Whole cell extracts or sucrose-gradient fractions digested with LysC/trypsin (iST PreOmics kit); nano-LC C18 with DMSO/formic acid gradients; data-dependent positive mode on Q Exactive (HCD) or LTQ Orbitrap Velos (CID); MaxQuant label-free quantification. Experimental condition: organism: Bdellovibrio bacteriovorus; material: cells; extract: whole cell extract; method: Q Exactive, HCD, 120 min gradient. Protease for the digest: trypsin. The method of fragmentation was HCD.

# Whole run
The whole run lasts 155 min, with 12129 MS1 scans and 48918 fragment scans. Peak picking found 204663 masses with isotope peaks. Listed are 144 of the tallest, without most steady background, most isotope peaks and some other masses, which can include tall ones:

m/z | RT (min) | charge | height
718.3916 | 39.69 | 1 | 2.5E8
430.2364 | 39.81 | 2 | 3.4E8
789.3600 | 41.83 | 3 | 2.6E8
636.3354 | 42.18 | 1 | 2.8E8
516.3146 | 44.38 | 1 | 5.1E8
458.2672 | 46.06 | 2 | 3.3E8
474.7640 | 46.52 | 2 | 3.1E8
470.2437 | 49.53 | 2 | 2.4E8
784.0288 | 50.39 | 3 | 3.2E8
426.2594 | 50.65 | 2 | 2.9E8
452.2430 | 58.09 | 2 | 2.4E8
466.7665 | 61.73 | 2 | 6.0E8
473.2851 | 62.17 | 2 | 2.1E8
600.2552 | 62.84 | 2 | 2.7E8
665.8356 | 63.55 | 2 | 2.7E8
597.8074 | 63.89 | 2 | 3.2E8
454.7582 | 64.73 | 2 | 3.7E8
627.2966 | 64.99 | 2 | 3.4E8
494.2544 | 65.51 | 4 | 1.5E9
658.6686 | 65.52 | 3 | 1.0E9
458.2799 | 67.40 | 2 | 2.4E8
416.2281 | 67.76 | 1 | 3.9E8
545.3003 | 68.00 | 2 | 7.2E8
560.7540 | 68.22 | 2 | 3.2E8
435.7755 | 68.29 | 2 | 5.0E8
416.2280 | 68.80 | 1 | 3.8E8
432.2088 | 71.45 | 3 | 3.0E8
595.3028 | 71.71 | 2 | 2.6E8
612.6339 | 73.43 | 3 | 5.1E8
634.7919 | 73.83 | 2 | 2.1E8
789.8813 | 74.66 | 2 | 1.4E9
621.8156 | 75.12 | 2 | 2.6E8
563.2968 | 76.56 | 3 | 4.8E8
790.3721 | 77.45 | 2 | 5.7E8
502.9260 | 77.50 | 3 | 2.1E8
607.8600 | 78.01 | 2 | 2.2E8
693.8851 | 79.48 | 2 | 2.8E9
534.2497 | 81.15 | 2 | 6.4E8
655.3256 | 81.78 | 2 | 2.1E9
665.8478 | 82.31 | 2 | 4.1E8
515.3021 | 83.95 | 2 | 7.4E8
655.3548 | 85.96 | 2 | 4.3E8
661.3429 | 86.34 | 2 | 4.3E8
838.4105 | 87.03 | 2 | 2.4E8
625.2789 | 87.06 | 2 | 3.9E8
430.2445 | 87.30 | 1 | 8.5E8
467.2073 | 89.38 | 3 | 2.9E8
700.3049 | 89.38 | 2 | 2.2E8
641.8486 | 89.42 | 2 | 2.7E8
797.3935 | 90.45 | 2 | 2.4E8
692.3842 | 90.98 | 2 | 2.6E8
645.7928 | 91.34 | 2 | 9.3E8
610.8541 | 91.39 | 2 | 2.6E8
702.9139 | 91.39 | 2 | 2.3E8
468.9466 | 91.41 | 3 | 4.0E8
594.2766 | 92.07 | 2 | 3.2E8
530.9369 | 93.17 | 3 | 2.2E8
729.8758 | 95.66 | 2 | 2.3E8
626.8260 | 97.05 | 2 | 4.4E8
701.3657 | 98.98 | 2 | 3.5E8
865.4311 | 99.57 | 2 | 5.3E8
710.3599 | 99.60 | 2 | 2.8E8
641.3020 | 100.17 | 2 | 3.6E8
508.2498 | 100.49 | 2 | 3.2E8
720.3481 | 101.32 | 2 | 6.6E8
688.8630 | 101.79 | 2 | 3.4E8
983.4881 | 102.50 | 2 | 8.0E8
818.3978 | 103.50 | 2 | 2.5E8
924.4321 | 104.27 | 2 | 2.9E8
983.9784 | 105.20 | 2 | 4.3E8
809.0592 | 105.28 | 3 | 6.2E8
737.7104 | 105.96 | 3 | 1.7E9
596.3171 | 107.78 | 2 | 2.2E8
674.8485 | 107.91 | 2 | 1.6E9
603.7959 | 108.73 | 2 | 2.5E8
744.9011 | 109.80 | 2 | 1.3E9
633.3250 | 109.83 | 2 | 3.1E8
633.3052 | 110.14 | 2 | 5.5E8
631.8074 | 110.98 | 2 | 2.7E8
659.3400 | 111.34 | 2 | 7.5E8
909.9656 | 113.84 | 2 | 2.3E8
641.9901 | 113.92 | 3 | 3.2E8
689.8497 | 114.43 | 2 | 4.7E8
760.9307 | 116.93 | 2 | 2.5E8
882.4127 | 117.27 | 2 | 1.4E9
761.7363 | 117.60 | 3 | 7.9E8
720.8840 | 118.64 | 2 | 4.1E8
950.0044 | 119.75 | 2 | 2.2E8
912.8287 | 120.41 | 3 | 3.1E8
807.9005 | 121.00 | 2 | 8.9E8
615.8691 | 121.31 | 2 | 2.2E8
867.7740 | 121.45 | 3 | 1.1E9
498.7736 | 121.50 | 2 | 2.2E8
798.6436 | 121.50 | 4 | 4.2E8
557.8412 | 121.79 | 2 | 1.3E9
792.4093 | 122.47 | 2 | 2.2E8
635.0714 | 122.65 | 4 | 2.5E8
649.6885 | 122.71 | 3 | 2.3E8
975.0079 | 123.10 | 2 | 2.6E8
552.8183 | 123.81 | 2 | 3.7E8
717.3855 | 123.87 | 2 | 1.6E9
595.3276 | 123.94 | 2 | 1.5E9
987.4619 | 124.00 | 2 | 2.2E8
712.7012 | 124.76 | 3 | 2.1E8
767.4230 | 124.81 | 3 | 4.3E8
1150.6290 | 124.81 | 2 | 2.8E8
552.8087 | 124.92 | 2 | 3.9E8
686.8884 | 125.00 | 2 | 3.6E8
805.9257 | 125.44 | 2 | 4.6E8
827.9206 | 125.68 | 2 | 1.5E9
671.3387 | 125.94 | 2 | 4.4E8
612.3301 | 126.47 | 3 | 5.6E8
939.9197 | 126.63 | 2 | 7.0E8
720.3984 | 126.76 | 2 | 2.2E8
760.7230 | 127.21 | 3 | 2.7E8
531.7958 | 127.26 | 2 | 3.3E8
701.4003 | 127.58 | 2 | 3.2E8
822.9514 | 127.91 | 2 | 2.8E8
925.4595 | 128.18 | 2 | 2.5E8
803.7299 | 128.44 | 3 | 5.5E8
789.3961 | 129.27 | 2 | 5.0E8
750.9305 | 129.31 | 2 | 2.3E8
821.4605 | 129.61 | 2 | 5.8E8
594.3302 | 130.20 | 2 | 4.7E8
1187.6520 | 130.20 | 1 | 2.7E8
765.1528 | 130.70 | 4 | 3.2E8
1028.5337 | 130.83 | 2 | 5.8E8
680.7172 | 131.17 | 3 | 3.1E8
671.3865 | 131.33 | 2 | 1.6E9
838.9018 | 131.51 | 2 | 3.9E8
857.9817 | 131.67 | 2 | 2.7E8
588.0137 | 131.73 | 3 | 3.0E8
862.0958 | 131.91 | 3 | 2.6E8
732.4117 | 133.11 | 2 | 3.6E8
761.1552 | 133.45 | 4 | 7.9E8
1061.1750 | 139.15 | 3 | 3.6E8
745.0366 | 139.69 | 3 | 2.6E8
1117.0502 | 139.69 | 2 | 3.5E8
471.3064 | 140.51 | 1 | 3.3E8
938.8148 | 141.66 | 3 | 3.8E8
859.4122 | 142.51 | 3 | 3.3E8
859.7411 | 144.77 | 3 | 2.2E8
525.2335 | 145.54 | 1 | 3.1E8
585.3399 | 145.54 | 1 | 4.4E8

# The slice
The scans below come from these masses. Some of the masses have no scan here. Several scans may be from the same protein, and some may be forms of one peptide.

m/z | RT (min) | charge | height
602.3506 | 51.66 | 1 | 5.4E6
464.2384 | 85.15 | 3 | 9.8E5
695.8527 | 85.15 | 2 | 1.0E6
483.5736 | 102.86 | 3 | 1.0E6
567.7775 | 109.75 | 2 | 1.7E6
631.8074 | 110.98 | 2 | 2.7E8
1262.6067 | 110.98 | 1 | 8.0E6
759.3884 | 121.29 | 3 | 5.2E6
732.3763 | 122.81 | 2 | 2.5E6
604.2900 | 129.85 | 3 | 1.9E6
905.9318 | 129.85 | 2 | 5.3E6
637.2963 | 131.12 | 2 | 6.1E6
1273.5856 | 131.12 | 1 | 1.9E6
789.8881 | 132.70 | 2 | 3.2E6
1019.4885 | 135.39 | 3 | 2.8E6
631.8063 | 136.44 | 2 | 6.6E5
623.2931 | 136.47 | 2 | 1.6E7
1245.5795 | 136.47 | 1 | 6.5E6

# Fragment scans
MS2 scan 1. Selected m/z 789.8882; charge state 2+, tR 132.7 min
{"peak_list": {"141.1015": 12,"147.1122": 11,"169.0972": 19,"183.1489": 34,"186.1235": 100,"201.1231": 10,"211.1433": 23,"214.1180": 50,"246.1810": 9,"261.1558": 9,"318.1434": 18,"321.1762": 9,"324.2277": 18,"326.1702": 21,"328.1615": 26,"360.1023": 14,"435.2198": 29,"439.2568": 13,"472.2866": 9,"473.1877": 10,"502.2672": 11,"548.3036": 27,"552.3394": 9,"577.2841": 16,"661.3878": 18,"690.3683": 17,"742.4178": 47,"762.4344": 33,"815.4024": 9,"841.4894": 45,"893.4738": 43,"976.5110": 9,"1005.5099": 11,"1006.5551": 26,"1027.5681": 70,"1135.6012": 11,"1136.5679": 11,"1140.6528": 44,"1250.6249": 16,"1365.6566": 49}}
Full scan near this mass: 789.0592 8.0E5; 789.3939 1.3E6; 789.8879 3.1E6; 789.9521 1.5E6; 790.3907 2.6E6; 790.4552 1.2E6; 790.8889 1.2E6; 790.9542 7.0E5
Suggested sequence: NVN(+0.98)DELMTLLNSSK [confident, 98%]
Ion assignments: a2 (186.1235), b2 (214.1180), y12 (1365.6566), y8 (893.4738), y7 (762.4344), y4 (435.2198), y5 (548.3036), y9 (1006.5551), y6 (661.3878), y11 (1250.6249), internal-N(+0.98)DE (360.1023), y1 (147.1122), y10 (1135.6012), internal-N(+0.98)DEL (473.1877), y3 (321.1762)

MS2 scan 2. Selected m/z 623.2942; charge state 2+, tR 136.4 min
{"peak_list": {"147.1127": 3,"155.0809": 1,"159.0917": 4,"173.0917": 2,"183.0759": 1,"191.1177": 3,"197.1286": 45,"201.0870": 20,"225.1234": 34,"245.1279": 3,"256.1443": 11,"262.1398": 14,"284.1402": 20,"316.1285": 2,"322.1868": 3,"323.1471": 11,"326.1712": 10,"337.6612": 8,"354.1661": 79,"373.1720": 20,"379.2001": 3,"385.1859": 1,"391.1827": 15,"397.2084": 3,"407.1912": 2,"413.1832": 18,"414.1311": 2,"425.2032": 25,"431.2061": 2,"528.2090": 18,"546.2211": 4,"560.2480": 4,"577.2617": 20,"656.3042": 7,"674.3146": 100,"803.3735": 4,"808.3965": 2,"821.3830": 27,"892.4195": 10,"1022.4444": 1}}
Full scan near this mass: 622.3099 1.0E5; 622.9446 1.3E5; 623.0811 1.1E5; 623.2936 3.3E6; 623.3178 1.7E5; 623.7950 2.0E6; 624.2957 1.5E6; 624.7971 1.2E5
Suggested sequence: (-17.03)-QIEAFPWEDK [confident, 99%]
Ion assignments: y5 (674.3146), b3 (354.1661), a2 (197.1286), b2 (225.1234), y6 (821.3830), b4 (425.2032), internal-PW (284.1402), internal-EA (201.0870), y4 (577.2617), y3-H2O (373.1720), internal-PWE (413.1832), internal-PWED (528.2090), y3 (391.1827), y2 (262.1398), internal-PW-CO (256.1443), y7 (892.4195), a3 (326.1712), y5^2+ (337.6612), y5-H2O (656.3042), immonium W (159.0917), y6-H2O (803.3735), internal-FPWE (560.2480), y1 (147.1127), a4 (397.2084), internal-FP (245.1279), internal-EA-CO (173.0917), b4-H2O (407.1912), internal-WE (316.1285), internal-FPW (431.2061), internal-EA-H2O (183.0759)

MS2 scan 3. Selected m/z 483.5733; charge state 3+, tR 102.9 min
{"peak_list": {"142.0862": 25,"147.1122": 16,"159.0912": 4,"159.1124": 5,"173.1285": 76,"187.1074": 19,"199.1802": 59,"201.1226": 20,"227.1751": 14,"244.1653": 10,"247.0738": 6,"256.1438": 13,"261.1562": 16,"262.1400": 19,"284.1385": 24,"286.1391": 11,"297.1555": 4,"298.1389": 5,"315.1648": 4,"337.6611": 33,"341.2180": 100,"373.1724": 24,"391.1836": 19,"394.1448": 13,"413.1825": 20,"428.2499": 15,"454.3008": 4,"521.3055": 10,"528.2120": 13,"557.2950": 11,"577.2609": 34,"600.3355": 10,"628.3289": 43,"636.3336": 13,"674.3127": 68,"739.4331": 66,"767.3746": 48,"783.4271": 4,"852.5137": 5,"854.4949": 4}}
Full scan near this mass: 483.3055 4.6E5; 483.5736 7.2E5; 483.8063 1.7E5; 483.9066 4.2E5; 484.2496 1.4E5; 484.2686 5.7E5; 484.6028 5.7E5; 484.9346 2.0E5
Against scan 2, this peptide measures about 203.12 Da heavier. Recurring here: that scan's y1, y2, y3, y4, y5 and y5^2+. Shifted by that mass: that scan's b2 to 428.2499 (b3 here), b3 to 557.2950 (b4 here), b4 to 628.3289 (b5 here).
Suggested sequence: K(+58.01)QIEAFPWEDK [likely, 75%]; alternatively something else [unlikely, 25%]
Ion assignments: y5 (674.3127), b5 (628.3289), y4 (577.2609), y5^2+ (337.6611), y3-H2O (373.1724), internal-PWE (413.1825), y3 (391.1836), y2 (262.1400), y1 (147.1122), b3 (428.2499), internal-PWED (528.2120), b4 (557.2950), a5 (600.3355), b2-NH3 (298.1389), a1 (159.1124), b2-H2O (297.1555), b2 (315.1648), immonium W (159.0912)

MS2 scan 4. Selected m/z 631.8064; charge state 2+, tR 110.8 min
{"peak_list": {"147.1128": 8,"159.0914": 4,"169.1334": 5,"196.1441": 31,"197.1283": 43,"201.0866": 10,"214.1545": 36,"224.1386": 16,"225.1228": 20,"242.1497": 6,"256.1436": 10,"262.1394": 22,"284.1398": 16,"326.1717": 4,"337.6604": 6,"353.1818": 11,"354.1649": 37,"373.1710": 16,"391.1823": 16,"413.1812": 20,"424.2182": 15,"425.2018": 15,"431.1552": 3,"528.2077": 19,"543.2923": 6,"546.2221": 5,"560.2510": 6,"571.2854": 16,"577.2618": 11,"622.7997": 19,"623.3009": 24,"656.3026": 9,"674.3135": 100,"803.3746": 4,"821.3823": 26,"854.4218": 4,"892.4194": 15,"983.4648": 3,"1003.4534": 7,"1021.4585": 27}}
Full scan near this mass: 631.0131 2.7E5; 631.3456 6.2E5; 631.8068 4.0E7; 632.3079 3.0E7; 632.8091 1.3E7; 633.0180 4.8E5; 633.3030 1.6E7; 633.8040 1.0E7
Relative to scan 2, this peptide measures about 17.02 Da heavier. Recurring here: that scan's y1, y2, y3, y4, y5, y5^2+, y6 and y7. Moved by the same mass: that scan's b2 to 242.1497.
Suggested sequence: QIEAFPWEDK [confident, 99%]
Ion assignments: y5 (674.3135), b3-NH3 (354.1649), a2 (214.1545), y8 (1021.4585), y6 (821.3823), p-H2O^2+ 13C (623.3009), y2 (262.1394), b2-NH3 (225.1228), internal-PWE (413.1812), p-H2O^2+ (622.7997), internal-PWED (528.2077), b2-H2O (224.1386), y3-H2O (373.1710), internal-PW (284.1398), y3 (391.1823), b5-H2O (571.2854), b4-NH3 (425.2018), y7 (892.4194), b4-H2O (424.2182), y4 (577.2618), b3-H2O (353.1818), internal-EA (201.0866), internal-PW-CO (256.1436), y5-H2O (656.3026), y1 (147.1128), y8-H2O (1003.4534), internal-FPWE (560.2510), y5^2+ (337.6604), b2 (242.1497), b7-H2O (854.4218), y6-H2O (803.3746), immonium W (159.0914), internal-WED (431.1552), b8-H2O (983.4648)

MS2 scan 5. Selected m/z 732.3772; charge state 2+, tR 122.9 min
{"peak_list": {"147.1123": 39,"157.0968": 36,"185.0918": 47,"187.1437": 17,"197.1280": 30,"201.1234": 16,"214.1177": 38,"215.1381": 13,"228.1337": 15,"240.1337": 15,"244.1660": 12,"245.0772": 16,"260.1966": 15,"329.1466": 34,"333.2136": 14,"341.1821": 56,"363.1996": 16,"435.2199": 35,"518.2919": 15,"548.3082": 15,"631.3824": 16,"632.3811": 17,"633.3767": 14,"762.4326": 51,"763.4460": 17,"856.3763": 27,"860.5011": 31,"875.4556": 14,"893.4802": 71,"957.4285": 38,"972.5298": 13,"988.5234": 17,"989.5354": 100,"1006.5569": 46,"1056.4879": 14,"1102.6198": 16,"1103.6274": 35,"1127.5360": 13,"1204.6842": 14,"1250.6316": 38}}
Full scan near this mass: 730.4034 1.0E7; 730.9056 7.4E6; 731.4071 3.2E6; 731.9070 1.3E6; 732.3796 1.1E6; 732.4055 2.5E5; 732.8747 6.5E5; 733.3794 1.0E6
Against scan 1, the neutral mass is about 115.02 Da lighter. Recurring here: scan 1's y1, y4, y5, y7, y8, y9 and y11.
Suggested sequence: VNDELMTLLNSSK [confident, 99%]
Ion assignments: y9-NH3 (989.5354), y8 (893.4802), y7 (762.4326), y9 (1006.5569), y1 (147.1123), b2 (214.1177), y11 (1250.6316), y4 (435.2199), b3 (329.1466), internal-TL-H2O (197.1280), internal-TL-CO (187.1437), internal-DE (245.0772), y5 (548.3082), internal-LN (228.1337), y8-H2O (875.4556), internal-TL (215.1381)

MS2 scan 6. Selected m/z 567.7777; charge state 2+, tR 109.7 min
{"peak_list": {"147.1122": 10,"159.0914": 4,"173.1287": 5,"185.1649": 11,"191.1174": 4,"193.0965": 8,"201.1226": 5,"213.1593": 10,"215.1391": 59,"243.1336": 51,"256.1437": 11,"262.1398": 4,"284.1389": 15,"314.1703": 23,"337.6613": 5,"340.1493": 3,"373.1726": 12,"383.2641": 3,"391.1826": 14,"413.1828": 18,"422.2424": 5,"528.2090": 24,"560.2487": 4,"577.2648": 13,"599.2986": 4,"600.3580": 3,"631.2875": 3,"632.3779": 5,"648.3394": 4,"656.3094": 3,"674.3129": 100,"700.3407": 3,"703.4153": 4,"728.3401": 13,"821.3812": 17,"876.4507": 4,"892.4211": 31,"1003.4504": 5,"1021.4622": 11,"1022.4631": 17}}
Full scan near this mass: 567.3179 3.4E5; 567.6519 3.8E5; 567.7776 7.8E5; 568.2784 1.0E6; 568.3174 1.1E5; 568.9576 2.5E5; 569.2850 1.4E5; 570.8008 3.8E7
Relative to scan 4, this peptide measures about 128.06 Da lighter. Recurring here: that scan's y2, y3, y4, y5, y5^2+, y6, y7 and y8.
Suggested sequence: IEAFPWEDK [confident, 99%]
Ion assignments: y5 (674.3129), a2 (215.1391), b2 (243.1336), y7 (892.4211), internal-PWED (528.2090), b3 (314.1703), internal-PWE (413.1828), y6 (821.3812), internal-PW (284.1389), y3 (391.1826), y4 (577.2648), y3-H2O (373.1726), y8 (1021.4622), internal-PW-CO (256.1437), y1 (147.1122), y8-H2O (1003.4504), y5^2+ (337.6613), immonium W (159.0914), y2 (262.1398), internal-FPWE (560.2487), y5-H2O (656.3094)

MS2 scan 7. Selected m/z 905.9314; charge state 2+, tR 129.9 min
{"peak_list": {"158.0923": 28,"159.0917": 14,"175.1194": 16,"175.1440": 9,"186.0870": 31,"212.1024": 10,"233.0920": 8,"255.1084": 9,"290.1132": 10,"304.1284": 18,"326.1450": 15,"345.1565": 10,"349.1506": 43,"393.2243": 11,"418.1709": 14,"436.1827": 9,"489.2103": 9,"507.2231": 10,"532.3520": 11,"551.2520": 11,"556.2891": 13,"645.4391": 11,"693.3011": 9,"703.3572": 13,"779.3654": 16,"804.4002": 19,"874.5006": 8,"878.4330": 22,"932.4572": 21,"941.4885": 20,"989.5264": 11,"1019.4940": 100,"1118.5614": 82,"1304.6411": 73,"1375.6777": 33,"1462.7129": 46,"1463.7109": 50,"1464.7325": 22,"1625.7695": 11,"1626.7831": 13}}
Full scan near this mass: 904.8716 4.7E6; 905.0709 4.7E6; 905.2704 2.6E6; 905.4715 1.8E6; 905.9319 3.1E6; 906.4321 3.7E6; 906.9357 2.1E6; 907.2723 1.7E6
Suggested sequence: NAYSAWVSQTFYFAR [confident, 99%]
Ion assignments: y8 (1019.4940), y9 (1118.5614), y10 (1304.6411), y12 13C (1463.7109), y12 (1462.7129), b3 (349.1506), y11 (1375.6777), b2 (186.0870), a2 (158.0923), y7 (932.4572), y6 (804.4002), y1 (175.1194), immonium W (159.0917), b4-H2O (418.1709), y4 (556.2891), y13 13C (1626.7831), y5 (703.3572), y3 (393.2243), y13 (1625.7695), internal-SAW (345.1565), b5 (507.2231), b4 (436.1827), b5-H2O (489.2103), b6 (693.3011)

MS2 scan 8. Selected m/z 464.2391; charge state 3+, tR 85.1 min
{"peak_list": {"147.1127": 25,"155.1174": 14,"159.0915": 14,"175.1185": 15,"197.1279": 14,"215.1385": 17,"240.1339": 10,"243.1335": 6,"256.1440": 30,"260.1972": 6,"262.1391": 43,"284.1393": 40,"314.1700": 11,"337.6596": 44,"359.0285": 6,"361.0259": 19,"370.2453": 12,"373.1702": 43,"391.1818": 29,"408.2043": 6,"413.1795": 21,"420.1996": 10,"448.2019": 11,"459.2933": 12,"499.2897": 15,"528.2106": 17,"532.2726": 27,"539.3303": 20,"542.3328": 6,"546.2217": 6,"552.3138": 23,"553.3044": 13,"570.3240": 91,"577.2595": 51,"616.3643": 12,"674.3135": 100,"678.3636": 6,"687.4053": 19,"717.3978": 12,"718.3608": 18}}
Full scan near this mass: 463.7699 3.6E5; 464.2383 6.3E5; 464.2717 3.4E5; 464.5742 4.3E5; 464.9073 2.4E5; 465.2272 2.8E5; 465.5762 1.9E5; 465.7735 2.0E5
Relative to scan 4, this peptide measures about 128.10 Da heavier. Shared peaks include that scan's y1, y2, y3, y4, y5 and y5^2+. Shifted by that mass: scan 4's b2 to 370.2453 (b3 here).
Suggested sequence: KQIEAFPWEDK [confident, 99%]
Ion assignments: y5 (674.3135), b5 (570.3240), y4 (577.2595), y5^2+ (337.6596), y3-H2O (373.1702), y2 (262.1391), internal-PW (284.1393), internal-PW-CO (256.1440), y3 (391.1818), y1 (147.1127), b5-H2O (552.3138), internal-PWE (413.1795), internal-IE-CO (215.1385), internal-PWED (528.2106), b4 (499.2897), immonium W (159.0915), b5-NH3 (553.3044), b3 (370.2453), b6 (717.3978), internal-IEA (314.1700), b2-NH3 (240.1339), a5 (542.3328), internal-IE (243.1335)

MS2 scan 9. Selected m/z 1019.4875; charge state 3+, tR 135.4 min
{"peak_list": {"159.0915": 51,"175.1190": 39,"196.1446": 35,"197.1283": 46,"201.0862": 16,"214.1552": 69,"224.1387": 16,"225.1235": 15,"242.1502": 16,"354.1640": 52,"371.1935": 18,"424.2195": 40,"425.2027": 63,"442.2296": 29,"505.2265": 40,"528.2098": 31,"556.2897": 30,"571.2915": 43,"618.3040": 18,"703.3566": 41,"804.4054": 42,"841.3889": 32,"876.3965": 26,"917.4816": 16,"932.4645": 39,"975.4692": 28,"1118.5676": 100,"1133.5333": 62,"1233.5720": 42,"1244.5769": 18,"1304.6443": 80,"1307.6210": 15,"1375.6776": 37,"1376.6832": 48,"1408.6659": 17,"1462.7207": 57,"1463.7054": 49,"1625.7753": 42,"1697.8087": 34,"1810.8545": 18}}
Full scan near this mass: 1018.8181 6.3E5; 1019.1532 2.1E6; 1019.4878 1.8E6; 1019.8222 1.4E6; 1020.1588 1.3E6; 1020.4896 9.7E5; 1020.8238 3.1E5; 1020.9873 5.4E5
Suggested sequence: QIEAFPWEDKNAYSAWVSQTFYFAR as its M+2 isotope [confident, 98%]
Ion assignments: y9 (1118.5676), y10 (1304.6443), a2 (214.1552), b4-NH3 (425.2027), y12 (1462.7207), b3-NH3 (354.1640), immonium W (159.0915), y24^2+ (1463.7054), y11 13C (1376.6832), b5-H2O (571.2915), y6 (804.4054), y13 (1625.7753), y20^2+ (1233.5720), y5 (703.3566), b4-H2O (424.2195), y1 (175.1190), y7 (932.4645), y11 (1375.6776), internal-PWED (528.2098), y4 (556.2897), b4 (442.2296), y15 (1810.8545), b3 (371.1935), b2 (242.1502), internal-EA (201.0862), b2-H2O (224.1387), b2-NH3 (225.1235)

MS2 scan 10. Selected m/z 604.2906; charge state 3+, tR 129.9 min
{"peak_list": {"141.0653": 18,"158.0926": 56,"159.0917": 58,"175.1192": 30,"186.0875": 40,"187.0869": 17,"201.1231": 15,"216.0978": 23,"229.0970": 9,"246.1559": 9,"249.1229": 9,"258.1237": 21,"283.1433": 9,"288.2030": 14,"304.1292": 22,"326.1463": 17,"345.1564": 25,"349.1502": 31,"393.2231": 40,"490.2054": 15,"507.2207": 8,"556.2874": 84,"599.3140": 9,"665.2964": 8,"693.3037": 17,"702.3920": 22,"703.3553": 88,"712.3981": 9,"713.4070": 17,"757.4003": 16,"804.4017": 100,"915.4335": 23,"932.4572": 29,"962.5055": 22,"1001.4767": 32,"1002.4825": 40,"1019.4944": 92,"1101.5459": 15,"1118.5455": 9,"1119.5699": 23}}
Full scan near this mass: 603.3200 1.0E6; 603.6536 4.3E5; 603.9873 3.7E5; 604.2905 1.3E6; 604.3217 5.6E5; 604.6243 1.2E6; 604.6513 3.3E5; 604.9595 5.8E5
The same neutral mass as scan 7, in a different charge state and at about the same time. Shared peaks include that scan's b6, y1, y3, y4, y5, y6, y7 and y8.
Suggested sequence: NAYSAWVSQTFYFAR [confident, 99%]
Ion assignments: y6 (804.4017), y8 (1019.4944), y5 (703.3553), y4 (556.2874), immonium W (159.0917), a2 (158.0926), y8-H2O 13C (1002.4825), y3 (393.2231), b2 (186.0875), y8-H2O (1001.4767), b3 (349.1502), y1 (175.1192), y7 (932.4572), internal-SAW (345.1564), internal-SQ (216.0978), y7-NH3 (915.4335), internal-AW (258.1237), b6 (693.3037), y9-NH3 (1101.5459), y2 (246.1559), internal-TF (249.1229), b5 (507.2207)

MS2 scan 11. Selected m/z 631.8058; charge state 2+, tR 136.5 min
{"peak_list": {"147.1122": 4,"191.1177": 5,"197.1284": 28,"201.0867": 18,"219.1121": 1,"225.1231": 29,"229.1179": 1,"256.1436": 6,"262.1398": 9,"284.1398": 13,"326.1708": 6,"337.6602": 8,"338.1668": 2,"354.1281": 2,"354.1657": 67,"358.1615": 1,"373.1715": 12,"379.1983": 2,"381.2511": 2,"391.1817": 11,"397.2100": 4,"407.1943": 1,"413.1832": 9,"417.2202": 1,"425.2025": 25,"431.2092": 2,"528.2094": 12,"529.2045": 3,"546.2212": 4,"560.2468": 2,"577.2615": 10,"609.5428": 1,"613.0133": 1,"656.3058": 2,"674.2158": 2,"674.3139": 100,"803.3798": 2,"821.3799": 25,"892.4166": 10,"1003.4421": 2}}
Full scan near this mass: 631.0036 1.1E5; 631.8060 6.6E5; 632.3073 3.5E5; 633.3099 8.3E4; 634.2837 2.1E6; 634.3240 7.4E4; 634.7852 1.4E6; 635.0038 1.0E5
Same precursor as scan 4, but 26 min later. Shared peaks include that scan's y1, y2, y3, y4, y5, y5^2+, y6 and y7.
Suggested sequence: QIEAFPWEDK [confident, 99%]
Ion assignments: y5 (674.3139), b3-NH3 (354.1657), b2-NH3 (225.1231), y6 (821.3799), b4-NH3 (425.2025), internal-EA (201.0867), internal-PW (284.1398), internal-PWED (528.2094), y3-H2O (373.1715), y3 (391.1817), y7 (892.4166), y4 (577.2615), y2 (262.1398), internal-PWE (413.1832), y5^2+ (337.6602), internal-PW-CO (256.1436), internal-AF-CO (191.1177), y1 (147.1122), y8-H2O (1003.4421), y6-H2O (803.3798), y5-H2O (656.3058), internal-FPWE (560.2468), internal-FPW (431.2092), internal-AF (219.1121)

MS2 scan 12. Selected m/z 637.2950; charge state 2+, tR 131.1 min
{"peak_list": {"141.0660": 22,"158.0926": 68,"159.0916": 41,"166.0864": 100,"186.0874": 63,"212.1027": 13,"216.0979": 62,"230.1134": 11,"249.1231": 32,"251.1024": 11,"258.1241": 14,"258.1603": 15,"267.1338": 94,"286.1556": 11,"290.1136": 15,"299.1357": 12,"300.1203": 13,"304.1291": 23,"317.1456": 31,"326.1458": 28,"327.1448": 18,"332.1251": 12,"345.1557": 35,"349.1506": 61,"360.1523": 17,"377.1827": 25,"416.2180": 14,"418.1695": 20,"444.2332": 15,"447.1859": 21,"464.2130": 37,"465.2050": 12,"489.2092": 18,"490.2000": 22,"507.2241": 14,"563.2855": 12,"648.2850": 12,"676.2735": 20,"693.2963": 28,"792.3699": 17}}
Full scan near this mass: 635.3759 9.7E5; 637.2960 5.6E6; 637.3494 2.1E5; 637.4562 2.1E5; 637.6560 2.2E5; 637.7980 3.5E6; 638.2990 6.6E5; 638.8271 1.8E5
Compared with scan 7, this peptide measures about 537.27 Da lighter. The peaks in common include that scan's b2, b3, b5 and b6. Moved by the same mass: scan 7's y5 to 166.0864 (y1 here), y6 to 267.1338 (y2 here).
Suggested sequence: NAYSAWVSQTF [confident, 99%]
Ion assignments: y1 (166.0864), y2 (267.1338), a2 (158.0926), b2 (186.0874), internal-SQ (216.0979), b3 (349.1506), immonium W (159.0916), y4-H2O (464.2130), internal-SAW (345.1557), y2-H2O (249.1231), internal-SQT (317.1456), b6 (693.2963), y3-H2O (377.1827), b4-H2O (418.1695), b6-NH3 (676.2735), b5-H2O (489.2092), internal-SAW-H2O (327.1448), b7 (792.3699), internal-WV-CO (258.1603), internal-AW (258.1241), b5 (507.2241), internal-QT-H2O (212.1027), y5-H2O (563.2855), b3-NH3 (332.1251), internal-SQT-H2O (299.1357), internal-WV (286.1556), internal-YS (251.1024), internal-QT (230.1134)

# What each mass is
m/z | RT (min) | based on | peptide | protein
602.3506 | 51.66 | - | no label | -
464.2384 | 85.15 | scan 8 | KQIEAFPWEDK | Iron-containing redox enzyme family protein (Q6MKD5)
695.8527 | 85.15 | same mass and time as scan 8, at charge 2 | KQIEAFPWEDK | Iron-containing redox enzyme family protein (Q6MKD5)
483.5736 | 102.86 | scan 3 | K(+58.01)QIEAFPWEDK (uncertain) | Iron-containing redox enzyme family protein (Q6MKD5), if the peptide is right
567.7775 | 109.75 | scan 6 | IEAFPWEDK | Iron-containing redox enzyme family protein (Q6MKD5)
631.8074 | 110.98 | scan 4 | QIEAFPWEDK | Iron-containing redox enzyme family protein (Q6MKD5)
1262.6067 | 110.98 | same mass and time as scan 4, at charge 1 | QIEAFPWEDK | Iron-containing redox enzyme family protein (Q6MKD5)
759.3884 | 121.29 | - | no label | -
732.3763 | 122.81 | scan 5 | VNDELMTLLNSSK | Iron-containing redox enzyme family protein (Q6MKD5)
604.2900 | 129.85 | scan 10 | NAYSAWVSQTFYFAR | Iron-containing redox enzyme family protein (Q6MKD5)
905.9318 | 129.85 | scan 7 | NAYSAWVSQTFYFAR | Iron-containing redox enzyme family protein (Q6MKD5)
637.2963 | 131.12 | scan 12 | NAYSAWVSQTF | Iron-containing redox enzyme family protein (Q6MKD5)
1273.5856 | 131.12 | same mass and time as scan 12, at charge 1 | NAYSAWVSQTF | Iron-containing redox enzyme family protein (Q6MKD5)
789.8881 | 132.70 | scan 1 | NVN(+0.98)DELMTLLNSSK | Iron-containing redox enzyme family protein (Q6MKD5)
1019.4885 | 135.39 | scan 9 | QIEAFPWEDKNAYSAWVSQTFYFAR as its M+2 isotope | Iron-containing redox enzyme family protein (Q6MKD5)
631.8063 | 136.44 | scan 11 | QIEAFPWEDK | Iron-containing redox enzyme family protein (Q6MKD5)
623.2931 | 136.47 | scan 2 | (-17.03)-QIEAFPWEDK | Iron-containing redox enzyme family protein (Q6MKD5)
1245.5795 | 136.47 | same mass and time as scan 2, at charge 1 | (-17.03)-QIEAFPWEDK | Iron-containing redox enzyme family protein (Q6MKD5)

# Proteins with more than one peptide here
- Scans 1, 2, 4, 5, 6, 7, 8, 9, 10, 11 and 12: 8 peptides of Iron-containing redox enzyme family protein (Bd2464, Q6MKD5). These scans cover residues 6-45 of its 215 residues. Scan 3 may belong here too.